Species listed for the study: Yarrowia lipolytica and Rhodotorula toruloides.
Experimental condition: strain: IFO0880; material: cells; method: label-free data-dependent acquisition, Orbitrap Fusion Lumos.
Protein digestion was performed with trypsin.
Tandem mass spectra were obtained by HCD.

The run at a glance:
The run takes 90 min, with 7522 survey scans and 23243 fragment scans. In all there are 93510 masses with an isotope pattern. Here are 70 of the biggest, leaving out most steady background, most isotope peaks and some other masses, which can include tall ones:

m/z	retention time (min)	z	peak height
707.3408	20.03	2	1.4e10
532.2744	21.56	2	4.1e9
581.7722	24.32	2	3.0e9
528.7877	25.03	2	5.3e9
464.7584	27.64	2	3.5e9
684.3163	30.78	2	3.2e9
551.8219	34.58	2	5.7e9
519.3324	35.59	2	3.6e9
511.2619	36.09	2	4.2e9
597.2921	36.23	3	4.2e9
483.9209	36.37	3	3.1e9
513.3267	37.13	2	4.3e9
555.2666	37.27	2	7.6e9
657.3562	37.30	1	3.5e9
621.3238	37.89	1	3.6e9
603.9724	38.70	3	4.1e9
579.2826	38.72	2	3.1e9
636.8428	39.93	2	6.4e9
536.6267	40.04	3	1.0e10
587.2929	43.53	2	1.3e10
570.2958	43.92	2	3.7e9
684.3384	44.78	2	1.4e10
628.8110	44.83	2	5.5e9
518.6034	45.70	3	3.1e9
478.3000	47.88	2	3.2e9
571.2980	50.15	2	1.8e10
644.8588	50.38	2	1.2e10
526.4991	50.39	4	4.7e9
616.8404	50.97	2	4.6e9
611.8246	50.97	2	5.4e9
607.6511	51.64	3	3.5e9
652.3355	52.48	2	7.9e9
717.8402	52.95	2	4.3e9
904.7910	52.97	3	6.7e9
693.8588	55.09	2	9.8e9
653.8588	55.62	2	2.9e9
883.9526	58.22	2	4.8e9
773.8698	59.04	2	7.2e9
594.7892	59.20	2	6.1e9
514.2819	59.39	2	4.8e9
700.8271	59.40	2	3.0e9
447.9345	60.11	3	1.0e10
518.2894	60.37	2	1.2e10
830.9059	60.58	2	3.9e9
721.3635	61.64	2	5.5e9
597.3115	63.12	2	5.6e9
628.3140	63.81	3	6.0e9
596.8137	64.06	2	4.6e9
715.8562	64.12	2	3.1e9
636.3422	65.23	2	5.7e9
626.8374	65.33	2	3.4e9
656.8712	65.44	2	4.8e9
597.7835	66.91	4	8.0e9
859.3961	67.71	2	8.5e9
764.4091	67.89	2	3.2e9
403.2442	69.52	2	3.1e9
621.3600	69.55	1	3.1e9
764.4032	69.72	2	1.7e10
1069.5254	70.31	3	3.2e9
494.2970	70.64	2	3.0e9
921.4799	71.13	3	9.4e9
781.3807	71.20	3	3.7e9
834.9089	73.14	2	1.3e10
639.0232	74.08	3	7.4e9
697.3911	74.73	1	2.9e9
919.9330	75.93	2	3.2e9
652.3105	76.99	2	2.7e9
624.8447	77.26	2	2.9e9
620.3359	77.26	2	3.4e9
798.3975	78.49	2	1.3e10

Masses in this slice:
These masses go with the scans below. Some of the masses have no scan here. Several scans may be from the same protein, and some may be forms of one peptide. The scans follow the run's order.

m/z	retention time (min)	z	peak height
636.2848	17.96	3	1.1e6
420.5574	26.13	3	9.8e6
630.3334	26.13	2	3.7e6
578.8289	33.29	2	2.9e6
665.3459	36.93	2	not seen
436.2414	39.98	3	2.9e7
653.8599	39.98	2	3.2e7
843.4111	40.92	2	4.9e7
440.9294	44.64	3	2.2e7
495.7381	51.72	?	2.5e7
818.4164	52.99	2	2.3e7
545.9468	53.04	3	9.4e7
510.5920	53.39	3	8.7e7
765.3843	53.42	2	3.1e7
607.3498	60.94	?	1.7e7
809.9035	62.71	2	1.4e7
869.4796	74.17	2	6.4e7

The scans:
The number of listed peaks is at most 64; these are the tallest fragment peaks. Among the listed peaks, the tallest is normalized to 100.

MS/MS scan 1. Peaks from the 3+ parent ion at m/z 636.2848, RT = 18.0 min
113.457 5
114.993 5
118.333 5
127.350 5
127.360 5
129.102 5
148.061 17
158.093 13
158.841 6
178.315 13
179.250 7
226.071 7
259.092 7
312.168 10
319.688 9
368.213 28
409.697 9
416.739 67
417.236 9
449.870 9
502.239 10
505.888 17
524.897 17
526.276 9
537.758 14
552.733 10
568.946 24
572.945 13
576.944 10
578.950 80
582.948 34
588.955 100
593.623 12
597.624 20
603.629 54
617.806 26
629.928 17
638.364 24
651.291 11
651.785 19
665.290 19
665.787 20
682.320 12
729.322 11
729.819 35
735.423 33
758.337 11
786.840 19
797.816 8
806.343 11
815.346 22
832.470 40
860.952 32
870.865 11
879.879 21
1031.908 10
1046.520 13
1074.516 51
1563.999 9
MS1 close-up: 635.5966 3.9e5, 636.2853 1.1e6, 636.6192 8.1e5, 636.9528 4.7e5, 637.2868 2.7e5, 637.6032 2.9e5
Matched peaks: nothing assigned
Interpretation: unknown

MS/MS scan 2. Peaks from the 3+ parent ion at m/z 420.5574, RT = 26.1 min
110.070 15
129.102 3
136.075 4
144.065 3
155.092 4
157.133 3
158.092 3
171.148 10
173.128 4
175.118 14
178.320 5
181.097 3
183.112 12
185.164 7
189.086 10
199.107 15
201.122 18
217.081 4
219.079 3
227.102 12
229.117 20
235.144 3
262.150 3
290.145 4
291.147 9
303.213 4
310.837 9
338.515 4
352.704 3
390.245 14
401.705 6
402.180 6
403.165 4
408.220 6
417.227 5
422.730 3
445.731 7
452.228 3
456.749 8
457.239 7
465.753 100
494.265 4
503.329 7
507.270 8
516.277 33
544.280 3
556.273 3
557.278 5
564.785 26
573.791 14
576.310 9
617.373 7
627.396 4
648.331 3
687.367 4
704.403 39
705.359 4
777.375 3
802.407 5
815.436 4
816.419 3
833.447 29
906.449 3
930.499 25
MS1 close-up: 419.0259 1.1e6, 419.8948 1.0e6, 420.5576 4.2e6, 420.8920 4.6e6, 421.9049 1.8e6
Matched peaks:
m/z 465.753: y8 2+
m/z 704.403: y6
m/z 516.277: y9 2+
m/z 833.447: y7
m/z 564.785: y10-H2O 2+
m/z 930.499: y8
m/z 229.117: b2
m/z 201.122: a2
m/z 199.107: internal TP
m/z 390.245: y3
m/z 573.791: y10 2+
m/z 227.102: internal PE
m/z 189.086: internal DT-CO
m/z 310.837: y8 3+
m/z 456.749: y8-H2O 2+
m/z 507.270: y9-H2O 2+
m/z 617.373: y5
m/z 503.329: y4
m/z 457.239: y8-NH3 2+
m/z 408.220: y7-H2O 2+
m/z 417.227: y7 2+
m/z 557.278: b10 2+
m/z 217.081: internal DT
m/z 303.213: y2
m/z 815.436: y7-H2O
m/z 352.704: y6 2+
m/z 129.102: y1-H2O
m/z 816.419: y7-NH3
m/z 181.097: internal TP-H2O
Interpretation: LDTPESNLSRK, 99%
Protein: Inositol-1-monophosphatase (AAT19DRAFT_13708, A0A2T0ACD3)

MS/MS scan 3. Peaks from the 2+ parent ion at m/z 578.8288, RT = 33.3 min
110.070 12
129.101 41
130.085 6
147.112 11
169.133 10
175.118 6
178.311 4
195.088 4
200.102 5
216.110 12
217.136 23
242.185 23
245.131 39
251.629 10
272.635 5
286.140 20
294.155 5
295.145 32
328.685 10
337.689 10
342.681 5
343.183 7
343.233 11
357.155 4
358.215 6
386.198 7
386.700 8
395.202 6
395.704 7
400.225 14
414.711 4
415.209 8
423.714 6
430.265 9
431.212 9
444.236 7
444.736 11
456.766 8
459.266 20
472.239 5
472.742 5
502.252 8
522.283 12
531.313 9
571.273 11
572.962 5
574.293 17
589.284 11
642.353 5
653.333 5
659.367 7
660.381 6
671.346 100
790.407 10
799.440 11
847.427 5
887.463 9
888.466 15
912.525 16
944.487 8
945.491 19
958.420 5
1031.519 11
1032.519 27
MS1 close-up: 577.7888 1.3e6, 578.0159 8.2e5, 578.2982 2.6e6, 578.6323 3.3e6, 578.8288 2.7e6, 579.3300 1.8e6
Matched peaks: nothing assigned
Interpretation: unknown
A peptide near this m/z would explain some peaks: HGVHASISGPMQTSPVK, 3+, precursor 578.30. Ions: y1 147.112, b2 195.088, b3 294.155, y3 343.233, y4 430.265, b4 431.212, b5 502.252, y5 531.313, b6 589.284, y7 790.407, y8 887.463, y9 944.487, y10 1031.519

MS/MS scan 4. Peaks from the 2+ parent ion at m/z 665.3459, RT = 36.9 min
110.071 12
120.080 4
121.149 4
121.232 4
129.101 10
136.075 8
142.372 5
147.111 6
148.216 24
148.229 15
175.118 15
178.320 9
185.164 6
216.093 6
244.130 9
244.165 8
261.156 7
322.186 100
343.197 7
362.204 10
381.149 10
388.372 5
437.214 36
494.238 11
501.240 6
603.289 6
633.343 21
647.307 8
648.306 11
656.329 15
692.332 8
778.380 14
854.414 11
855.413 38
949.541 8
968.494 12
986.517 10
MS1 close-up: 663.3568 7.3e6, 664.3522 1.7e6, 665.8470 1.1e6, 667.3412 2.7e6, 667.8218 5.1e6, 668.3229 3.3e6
Matched peaks:
m/z 855.413: b8
m/z 437.214: internal EGHI
m/z 633.343: parent-CH4SO 2+
m/z 656.329: parent-H2O 2+
m/z 968.494: b9
m/z 110.071: H immonium
m/z 494.238: b5
m/z 129.101: y1-H2O
m/z 362.204: y3
m/z 381.149: b4
m/z 244.130: y2-NH3
m/z 949.541: y8
m/z 261.156: y2
m/z 147.111: y1
Interpretation: GEGHIM[+15.9949]TLLTNK, 99%
Protein: GroES (Chaperonin 10)-like protein (AAT19DRAFT_12433, A0A2T0AG97)

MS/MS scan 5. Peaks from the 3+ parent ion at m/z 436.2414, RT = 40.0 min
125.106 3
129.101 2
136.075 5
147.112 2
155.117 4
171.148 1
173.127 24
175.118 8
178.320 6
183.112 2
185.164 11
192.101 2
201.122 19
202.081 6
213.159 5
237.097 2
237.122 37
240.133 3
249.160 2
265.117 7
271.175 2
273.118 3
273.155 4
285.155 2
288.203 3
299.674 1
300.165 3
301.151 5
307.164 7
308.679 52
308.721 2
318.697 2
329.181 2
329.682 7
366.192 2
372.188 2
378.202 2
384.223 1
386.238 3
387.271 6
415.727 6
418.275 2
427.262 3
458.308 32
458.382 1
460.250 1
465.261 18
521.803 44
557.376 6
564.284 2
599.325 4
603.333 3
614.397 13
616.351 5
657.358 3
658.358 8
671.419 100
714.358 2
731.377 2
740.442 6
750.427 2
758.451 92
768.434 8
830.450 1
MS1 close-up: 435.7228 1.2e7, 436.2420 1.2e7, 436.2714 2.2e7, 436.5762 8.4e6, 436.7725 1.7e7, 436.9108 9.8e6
Matched peaks:
m/z 308.679: y5 2+
m/z 521.803: y9 2+
m/z 237.122: a2
m/z 465.261: y8 2+
m/z 175.118: y1
m/z 265.117: b2
m/z 415.727: y7 2+
m/z 616.351: y5
m/z 136.075: Y immonium
m/z 599.325: y5-NH3
m/z 603.333: y10 2+
m/z 300.165: y5-NH3 2+
m/z 378.202: b3
m/z 366.192: y6 2+
m/z 731.377: y6
m/z 714.358: y6-NH3
m/z 830.450: y7
m/z 299.674: y5-H2O 2+
Interpretation: TYLVVDPSTRR, 99%
Protein: Putative Metallo-beta-lactamase domain protein (FGENESH: predicted gene_4.51, A0A0K3C9J1)

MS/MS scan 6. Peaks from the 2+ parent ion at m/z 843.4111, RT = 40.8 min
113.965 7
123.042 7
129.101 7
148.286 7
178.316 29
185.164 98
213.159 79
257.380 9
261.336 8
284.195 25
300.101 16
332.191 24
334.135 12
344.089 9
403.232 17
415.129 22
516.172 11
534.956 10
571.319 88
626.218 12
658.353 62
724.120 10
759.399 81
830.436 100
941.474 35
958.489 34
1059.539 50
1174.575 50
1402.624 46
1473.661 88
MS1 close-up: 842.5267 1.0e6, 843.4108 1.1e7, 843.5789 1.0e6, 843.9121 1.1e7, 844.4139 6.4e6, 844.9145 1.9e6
Matched peaks:
m/z 830.436: y9
m/z 185.164: a2
m/z 1473.661: y14
m/z 571.319: y6
m/z 759.399: y8
m/z 213.159: b2
m/z 658.353: y7
m/z 1174.575: y12
m/z 1059.539: y11
m/z 1402.624: y13
m/z 941.474: y10-NH3
m/z 958.489: y10
m/z 284.195: b3
m/z 332.191: y3
m/z 415.129: internal AC[+125.0477]D
m/z 403.232: y4
m/z 300.101: internal AC[+125.0477]
m/z 516.172: internal AC[+125.0477]DT
m/z 344.089: internal C[+125.0477]D
m/z 129.101: y1-H2O
Interpretation: LVAC[+125.0477]DTQATSPAANAK, 99%
Protein: Alpha/Beta hydrolase fold (FGENESH: predicted gene_2.626, A0A0K3CEH3)

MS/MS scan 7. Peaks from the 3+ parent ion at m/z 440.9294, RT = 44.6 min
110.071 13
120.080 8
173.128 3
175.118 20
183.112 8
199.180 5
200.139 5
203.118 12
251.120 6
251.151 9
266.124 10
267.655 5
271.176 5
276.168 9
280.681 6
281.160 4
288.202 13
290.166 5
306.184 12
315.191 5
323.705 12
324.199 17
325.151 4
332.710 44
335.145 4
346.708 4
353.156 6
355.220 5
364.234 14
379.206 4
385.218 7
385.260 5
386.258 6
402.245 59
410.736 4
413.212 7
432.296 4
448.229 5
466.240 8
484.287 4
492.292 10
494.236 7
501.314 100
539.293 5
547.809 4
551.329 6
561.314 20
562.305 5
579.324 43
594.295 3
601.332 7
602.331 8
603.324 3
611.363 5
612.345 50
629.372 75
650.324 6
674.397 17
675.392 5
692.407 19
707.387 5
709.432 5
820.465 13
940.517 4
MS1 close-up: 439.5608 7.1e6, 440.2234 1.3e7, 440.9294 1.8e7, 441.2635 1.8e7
Matched peaks:
m/z 501.314: y4
m/z 629.372: y5
m/z 402.245: y3
m/z 612.345: y5-NH3
m/z 579.324: b5
m/z 561.314: b5-H2O
m/z 175.118: y1
m/z 692.407: b6
m/z 674.397: b6-H2O
m/z 364.234: b3
m/z 820.465: b7
m/z 110.071: H immonium
m/z 288.202: y2
m/z 492.292: b4
m/z 266.124: internal HQ
m/z 251.151: internal LH
m/z 466.240: internal LHQS
m/z 385.218: y3-NH3
m/z 353.156: internal HQS
m/z 551.329: a5
m/z 271.176: y2-NH3
m/z 199.180: a2
m/z 290.166: b5 2+
m/z 315.191: y5 2+
m/z 539.293: y9-NH3 2+
m/z 410.736: b7 2+
m/z 940.517: y8-NH3
m/z 335.145: internal HQS-H2O
m/z 379.206: internal LHQ
m/z 547.809: y9 2+
m/z 484.287: y4-NH3
m/z 346.708: b6 2+
m/z 281.160: b5-H2O 2+
Interpretation: LLHQSLQVNIR, 99%
Protein: Putative Metallo-beta-lactamase domain protein (FGENESH: predicted gene_4.51, A0A0K3C9J1)

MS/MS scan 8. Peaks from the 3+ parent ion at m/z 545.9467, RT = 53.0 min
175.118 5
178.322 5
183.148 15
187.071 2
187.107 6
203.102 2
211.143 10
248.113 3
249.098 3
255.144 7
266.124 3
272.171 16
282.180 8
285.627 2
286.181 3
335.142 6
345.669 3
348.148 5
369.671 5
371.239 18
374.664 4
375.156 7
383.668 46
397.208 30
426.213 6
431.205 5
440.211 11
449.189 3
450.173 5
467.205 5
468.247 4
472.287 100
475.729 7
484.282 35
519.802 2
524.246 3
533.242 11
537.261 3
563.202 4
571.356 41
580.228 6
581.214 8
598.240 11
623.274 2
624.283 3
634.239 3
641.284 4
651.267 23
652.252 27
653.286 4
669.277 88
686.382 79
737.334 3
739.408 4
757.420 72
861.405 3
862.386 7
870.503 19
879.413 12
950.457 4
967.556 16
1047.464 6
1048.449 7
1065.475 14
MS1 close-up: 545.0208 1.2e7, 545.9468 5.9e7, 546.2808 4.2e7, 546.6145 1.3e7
Matched peaks:
m/z 472.287: y4
m/z 669.277: b6
m/z 686.382: y6
m/z 757.420: y7
m/z 383.668: b7 2+
m/z 571.356: y5
m/z 484.282: y9 2+
m/z 397.208: internal PLAD
m/z 652.252: b6-NH3
m/z 651.267: b6-H2O
m/z 870.503: y8
m/z 371.239: y3
m/z 967.556: y9
m/z 272.171: y2
m/z 183.148: internal PL-CO
m/z 1065.475: b10
m/z 879.413: b8
m/z 598.240: b5
m/z 440.211: b8 2+
m/z 533.242: b10 2+
m/z 211.143: internal PL
m/z 282.180: internal APL
m/z 581.214: b5-NH3
m/z 375.156: b7-NH3 2+
m/z 1048.449: b10-NH3
m/z 862.386: b8-NH3
m/z 475.729: b9 2+
m/z 255.144: y2-NH3
m/z 580.228: b5-H2O
m/z 1047.464: b10-H2O
m/z 335.142: b6 2+
m/z 450.173: b4-NH3
m/z 175.118: y1
m/z 431.205: b8-H2O 2+
m/z 739.408: y7-H2O
m/z 950.457: b9
m/z 374.664: b7-H2O 2+
m/z 641.284: a6
m/z 249.098: b2-NH3
m/z 266.124: b2
m/z 286.181: y5 2+
m/z 861.405: b8-H2O
m/z 248.113: b2-H2O
m/z 449.189: b4-H2O
m/z 519.802: y10 2+
m/z 187.071: internal AD
Interpretation: QHNSMAPLADVTVPR, 99%
Protein: Alpha/Beta hydrolase fold (FGENESH: predicted gene_2.626, A0A0K3CEH3)

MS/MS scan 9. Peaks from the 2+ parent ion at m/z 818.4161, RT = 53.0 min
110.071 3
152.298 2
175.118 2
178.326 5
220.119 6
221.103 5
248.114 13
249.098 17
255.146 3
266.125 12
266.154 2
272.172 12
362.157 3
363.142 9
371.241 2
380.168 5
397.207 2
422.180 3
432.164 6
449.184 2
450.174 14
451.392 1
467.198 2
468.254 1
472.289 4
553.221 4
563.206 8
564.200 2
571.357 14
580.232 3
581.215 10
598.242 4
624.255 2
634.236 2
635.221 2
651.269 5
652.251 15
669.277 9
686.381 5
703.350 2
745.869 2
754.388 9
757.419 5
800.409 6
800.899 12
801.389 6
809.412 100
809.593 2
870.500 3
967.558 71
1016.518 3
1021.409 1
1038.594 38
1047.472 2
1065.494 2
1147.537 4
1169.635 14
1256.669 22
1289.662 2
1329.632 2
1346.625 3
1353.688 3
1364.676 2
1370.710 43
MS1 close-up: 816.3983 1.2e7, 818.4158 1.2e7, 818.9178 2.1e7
Same neutral mass as scan 8, at another charge and at about the same time. Recurring here: scan 8's y2, y3, y4, y5, y6, y7, y8 and y9.
Matched peaks:
m/z 809.412: parent-H2O 2+
m/z 967.558: y9
m/z 1370.710: y13
m/z 1038.594: y10
m/z 1256.669: y12
m/z 249.098: b2-NH3
m/z 652.251: b6-NH3
m/z 450.174: b4-NH3
m/z 1169.635: y11
m/z 571.357: y5
m/z 248.114: b2-H2O
m/z 272.172: y2
m/z 266.125: b2
m/z 581.215: b5-NH3
m/z 363.142: b3-NH3
m/z 669.277: b6
m/z 754.388: y14 2+
m/z 651.269: b6-H2O
m/z 686.381: y6
m/z 757.419: y7
m/z 380.168: b3
m/z 472.289: y4
m/z 598.242: b5
m/z 870.500: y8
m/z 580.232: b5-H2O
m/z 110.071: H immonium
m/z 255.146: y2-NH3
m/z 1353.688: y13-NH3
m/z 362.157: b3-H2O
m/z 397.207: internal PLAD
m/z 371.241: y3
m/z 175.118: y1
m/z 1047.472: b10-H2O
m/z 467.198: b4
m/z 745.869: y14-NH3 2+
Interpretation: QHNSMAPLADVTVPR, 99%
Protein: Alpha/Beta hydrolase fold (FGENESH: predicted gene_2.626, A0A0K3CEH3)

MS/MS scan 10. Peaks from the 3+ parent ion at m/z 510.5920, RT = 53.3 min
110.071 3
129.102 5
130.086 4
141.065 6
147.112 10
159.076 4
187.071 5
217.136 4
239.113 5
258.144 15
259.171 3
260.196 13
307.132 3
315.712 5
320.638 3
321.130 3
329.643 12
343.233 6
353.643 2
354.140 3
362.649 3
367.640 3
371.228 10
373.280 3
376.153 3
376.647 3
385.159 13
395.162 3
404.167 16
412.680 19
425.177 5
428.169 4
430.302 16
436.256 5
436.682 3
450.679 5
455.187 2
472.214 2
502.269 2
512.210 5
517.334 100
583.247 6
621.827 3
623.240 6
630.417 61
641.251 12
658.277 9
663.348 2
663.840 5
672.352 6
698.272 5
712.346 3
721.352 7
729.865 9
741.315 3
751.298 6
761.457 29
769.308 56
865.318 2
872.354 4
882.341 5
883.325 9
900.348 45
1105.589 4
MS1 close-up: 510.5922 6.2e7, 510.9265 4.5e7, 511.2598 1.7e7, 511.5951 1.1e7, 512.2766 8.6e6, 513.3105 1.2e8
Matched peaks:
m/z 517.334: y5
m/z 630.417: y6
m/z 769.308: b7
m/z 900.348: b8
m/z 761.457: y7
m/z 430.302: y4
m/z 258.144: internal ISG
m/z 385.159: b7 2+
m/z 260.196: y2
m/z 641.251: b6
m/z 371.228: internal ISGL
m/z 147.112: y1
m/z 729.865: y13 2+
m/z 883.325: b8-NH3
m/z 721.352: y13-NH3 2+
m/z 623.240: b6-H2O
m/z 751.298: b7-H2O
m/z 672.352: y12 2+
m/z 663.840: y12-NH3 2+
m/z 187.071: b2
m/z 512.210: b5
m/z 882.341: b8-H2O
m/z 239.113: internal TH
m/z 436.256: y8-H2O 2+
m/z 425.177: b4
m/z 450.679: b8 2+
m/z 315.712: y6 2+
m/z 129.102: y1-H2O
m/z 130.086: y1-NH3
m/z 872.354: a8
m/z 159.076: a2
m/z 1105.589: y10
m/z 376.153: b7-H2O 2+
m/z 321.130: b6 2+
m/z 110.071: H immonium
m/z 376.647: b7-NH3 2+
m/z 621.827: y11 2+
m/z 741.315: a7
m/z 373.280: y3
m/z 354.140: internal DTH
m/z 259.171: y5 2+
m/z 663.348: y12-H2O 2+
m/z 455.187: internal THSE
Interpretation: ADTHSEQMISGLIK, 99%
Protein: Inositol-1-monophosphatase (AAT19DRAFT_13708, A0A2T0ACD3)

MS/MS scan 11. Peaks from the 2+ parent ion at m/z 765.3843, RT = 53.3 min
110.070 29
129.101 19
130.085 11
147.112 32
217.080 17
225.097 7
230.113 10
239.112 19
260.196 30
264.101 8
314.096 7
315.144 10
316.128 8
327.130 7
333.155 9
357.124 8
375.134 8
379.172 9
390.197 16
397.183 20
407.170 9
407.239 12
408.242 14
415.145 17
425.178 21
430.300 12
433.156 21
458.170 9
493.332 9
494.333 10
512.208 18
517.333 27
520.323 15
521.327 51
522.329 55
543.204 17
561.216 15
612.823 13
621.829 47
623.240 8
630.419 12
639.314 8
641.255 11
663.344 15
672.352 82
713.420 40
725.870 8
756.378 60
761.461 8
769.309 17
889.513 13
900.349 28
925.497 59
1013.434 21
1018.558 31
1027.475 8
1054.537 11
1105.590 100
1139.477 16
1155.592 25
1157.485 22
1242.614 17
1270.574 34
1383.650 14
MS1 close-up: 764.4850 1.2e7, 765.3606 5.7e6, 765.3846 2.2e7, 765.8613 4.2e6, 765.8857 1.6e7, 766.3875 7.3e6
The same neutral mass as scan 10, in a different charge state and at about the same time. Recurring here: scan 10's y2, y4, y5, y6, y7, y10, y11 2+ and y12 2+.
Matched peaks:
m/z 1105.590: y10
m/z 672.352: y12 2+
m/z 756.378: parent-H2O 2+
m/z 621.829: y11 2+
m/z 1270.574: b12
m/z 147.112: y1
m/z 1018.558: y9
m/z 260.196: y2
m/z 110.070: H immonium
m/z 900.349: b8
m/z 517.333: y5
m/z 1157.485: b11
m/z 1013.434: b9
m/z 425.178: b4
m/z 397.183: a4
m/z 239.112: internal TH
m/z 129.101: y1-H2O
m/z 512.208: b5
m/z 769.309: b7
m/z 217.080: internal DT
m/z 1139.477: b11-H2O
m/z 663.344: y12-H2O 2+
m/z 1383.650: b13
m/z 612.823: y11-H2O 2+
m/z 889.513: y8
m/z 430.300: y4
m/z 630.419: y6
m/z 641.255: b6
m/z 130.085: y1-NH3
m/z 407.170: b4-H2O
m/z 761.461: y7
m/z 623.240: b6-H2O
m/z 225.097: internal HS
Interpretation: ADTHSEQMISGLIK, 99%
Protein: Inositol-1-monophosphatase (AAT19DRAFT_13708, A0A2T0ACD3)

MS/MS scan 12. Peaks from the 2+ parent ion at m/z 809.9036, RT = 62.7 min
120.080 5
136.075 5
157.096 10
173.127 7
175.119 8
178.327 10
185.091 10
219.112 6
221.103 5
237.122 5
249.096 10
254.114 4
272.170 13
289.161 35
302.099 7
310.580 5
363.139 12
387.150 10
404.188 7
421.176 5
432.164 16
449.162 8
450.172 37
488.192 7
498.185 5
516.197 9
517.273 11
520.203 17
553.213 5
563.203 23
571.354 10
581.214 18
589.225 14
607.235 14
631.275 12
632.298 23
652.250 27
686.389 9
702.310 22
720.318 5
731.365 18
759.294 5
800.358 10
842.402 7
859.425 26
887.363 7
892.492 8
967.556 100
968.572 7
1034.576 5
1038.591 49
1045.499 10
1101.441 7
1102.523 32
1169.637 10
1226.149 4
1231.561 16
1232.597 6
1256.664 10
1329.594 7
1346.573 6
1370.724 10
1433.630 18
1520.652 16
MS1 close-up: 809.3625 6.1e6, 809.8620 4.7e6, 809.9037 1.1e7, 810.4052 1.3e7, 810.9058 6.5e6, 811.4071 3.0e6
Against scan 9, this peptide measures about 17.03 Da lighter. Shared peaks include scan 9's y1, y2, y5, y6, y9, y10, y11 and y12. Moved by the same mass: scan 9's b2 to 249.096, b3 to 363.139, b4 to 450.172, b5 to 581.214, b6 to 652.250.
Matched peaks:
m/z 967.556: y9
m/z 1038.591: y10
m/z 450.172: b4
m/z 652.250: b6
m/z 563.203: b5-H2O
m/z 581.214: b5
m/z 432.164: b4-H2O
m/z 272.170: y2
m/z 363.139: b3
m/z 571.354: y5
m/z 1169.637: y11
m/z 249.096: b2
m/z 1256.664: y12
m/z 686.389: y6
m/z 175.119: y1
m/z 221.103: a2
Interpretation: [-17.0265]-QHNSMAPLADVTVPR, 99%
Protein: Alpha/Beta hydrolase fold (FGENESH: predicted gene_2.626, A0A0K3CEH3)

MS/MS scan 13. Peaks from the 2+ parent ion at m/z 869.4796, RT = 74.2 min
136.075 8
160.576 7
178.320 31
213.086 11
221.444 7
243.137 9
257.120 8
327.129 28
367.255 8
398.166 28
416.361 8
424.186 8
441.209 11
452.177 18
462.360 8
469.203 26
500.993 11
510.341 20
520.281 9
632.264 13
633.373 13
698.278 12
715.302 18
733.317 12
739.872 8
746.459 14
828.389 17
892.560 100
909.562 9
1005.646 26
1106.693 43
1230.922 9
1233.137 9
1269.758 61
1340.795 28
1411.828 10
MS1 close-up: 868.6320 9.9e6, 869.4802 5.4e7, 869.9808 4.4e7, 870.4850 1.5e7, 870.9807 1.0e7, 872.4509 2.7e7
Matched peaks:
m/z 1269.758: y11
m/z 1340.795: y12
m/z 398.166: b3
m/z 469.203: b4
m/z 136.075: Y immonium
Interpretation: AYYANITAQLLDILR, 60%
Protein: a variant or close relative of RNA polymerase II assembly factor Rtp1 C-terminal domain-containing protein (AAT19DRAFT_9401, A0A2T0A235), if the peptide is right

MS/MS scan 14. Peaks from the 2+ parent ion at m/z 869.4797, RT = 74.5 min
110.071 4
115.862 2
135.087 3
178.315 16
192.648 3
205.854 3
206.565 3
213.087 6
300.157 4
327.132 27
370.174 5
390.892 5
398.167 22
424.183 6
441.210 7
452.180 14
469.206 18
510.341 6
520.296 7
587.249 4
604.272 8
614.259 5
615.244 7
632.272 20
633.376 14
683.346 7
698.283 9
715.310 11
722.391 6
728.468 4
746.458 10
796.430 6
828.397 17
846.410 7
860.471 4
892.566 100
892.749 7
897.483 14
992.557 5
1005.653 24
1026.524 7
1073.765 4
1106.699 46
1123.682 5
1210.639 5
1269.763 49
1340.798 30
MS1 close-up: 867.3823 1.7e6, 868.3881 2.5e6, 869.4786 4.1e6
Matched peaks:
m/z 1269.763: y11
m/z 1340.798: y12
m/z 398.167: b3
m/z 469.206: b4
m/z 441.210: a4
m/z 370.174: a3
m/z 860.471: parent-H2O 2+
Interpretation: AYYANITAQLLDILR, 60%
Protein: a variant or close relative of RNA polymerase II assembly factor Rtp1 C-terminal domain-containing protein (AAT19DRAFT_9401, A0A2T0A235), if the peptide is right

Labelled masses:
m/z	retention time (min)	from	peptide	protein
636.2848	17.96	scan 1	unknown	-
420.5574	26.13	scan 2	LDTPESNLSRK	Inositol-1-monophosphatase (A0A2T0ACD3)
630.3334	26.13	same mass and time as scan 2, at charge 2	LDTPESNLSRK	Inositol-1-monophosphatase (A0A2T0ACD3)
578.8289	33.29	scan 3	unknown	-
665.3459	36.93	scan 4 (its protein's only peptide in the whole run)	GEGHIM[+15.9949]TLLTNK	GroES (Chaperonin 10)-like protein (A0A2T0AG97) (rests on one peptide)
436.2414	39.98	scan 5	TYLVVDPSTRR	Putative Metallo-beta-lactamase domain protein (A0A0K3C9J1)
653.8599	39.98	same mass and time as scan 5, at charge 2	TYLVVDPSTRR	Putative Metallo-beta-lactamase domain protein (A0A0K3C9J1)
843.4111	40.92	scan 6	LVAC[+125.0477]DTQATSPAANAK	Alpha/Beta hydrolase fold (A0A0K3CEH3)
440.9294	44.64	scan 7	LLHQSLQVNIR	Putative Metallo-beta-lactamase domain protein (A0A0K3C9J1)
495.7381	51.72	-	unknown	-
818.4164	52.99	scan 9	QHNSMAPLADVTVPR	Alpha/Beta hydrolase fold (A0A0K3CEH3)
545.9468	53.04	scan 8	QHNSMAPLADVTVPR	Alpha/Beta hydrolase fold (A0A0K3CEH3)
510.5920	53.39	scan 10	ADTHSEQMISGLIK	Inositol-1-monophosphatase (A0A2T0ACD3)
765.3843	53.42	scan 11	ADTHSEQMISGLIK	Inositol-1-monophosphatase (A0A2T0ACD3)
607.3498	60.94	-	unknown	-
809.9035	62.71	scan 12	[-17.0265]-QHNSMAPLADVTVPR	Alpha/Beta hydrolase fold (A0A0K3CEH3)
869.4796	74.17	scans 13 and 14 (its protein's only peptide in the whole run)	AYYANITAQLLDILR (uncertain)	a variant or close relative of RNA polymerase II assembly factor Rtp1 C-terminal domain-containing protein (A0A2T0A235), if the peptide is right (rests on one peptide)

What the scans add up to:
- Scans 2, 10 and 11: 2 peptides of Inositol-1-monophosphatase (AAT19DRAFT_13708, A0A2T0ACD3). These scans cover residues 63-76 and 234-244 of its 378 residues.
- Scans 5 and 7: 2 peptides of Putative Metallo-beta-lactamase domain protein (FGENESH: predicted gene_4.51, A0A0K3C9J1). These scans cover residues 51-61 and 295-305 of its 329 residues.
- Scans 6, 8, 9 and 12: 2 peptides of Alpha/Beta hydrolase fold (FGENESH: predicted gene_2.626, A0A0K3CEH3). These scans cover residues 312-327 and 338-352 of its 467 residues.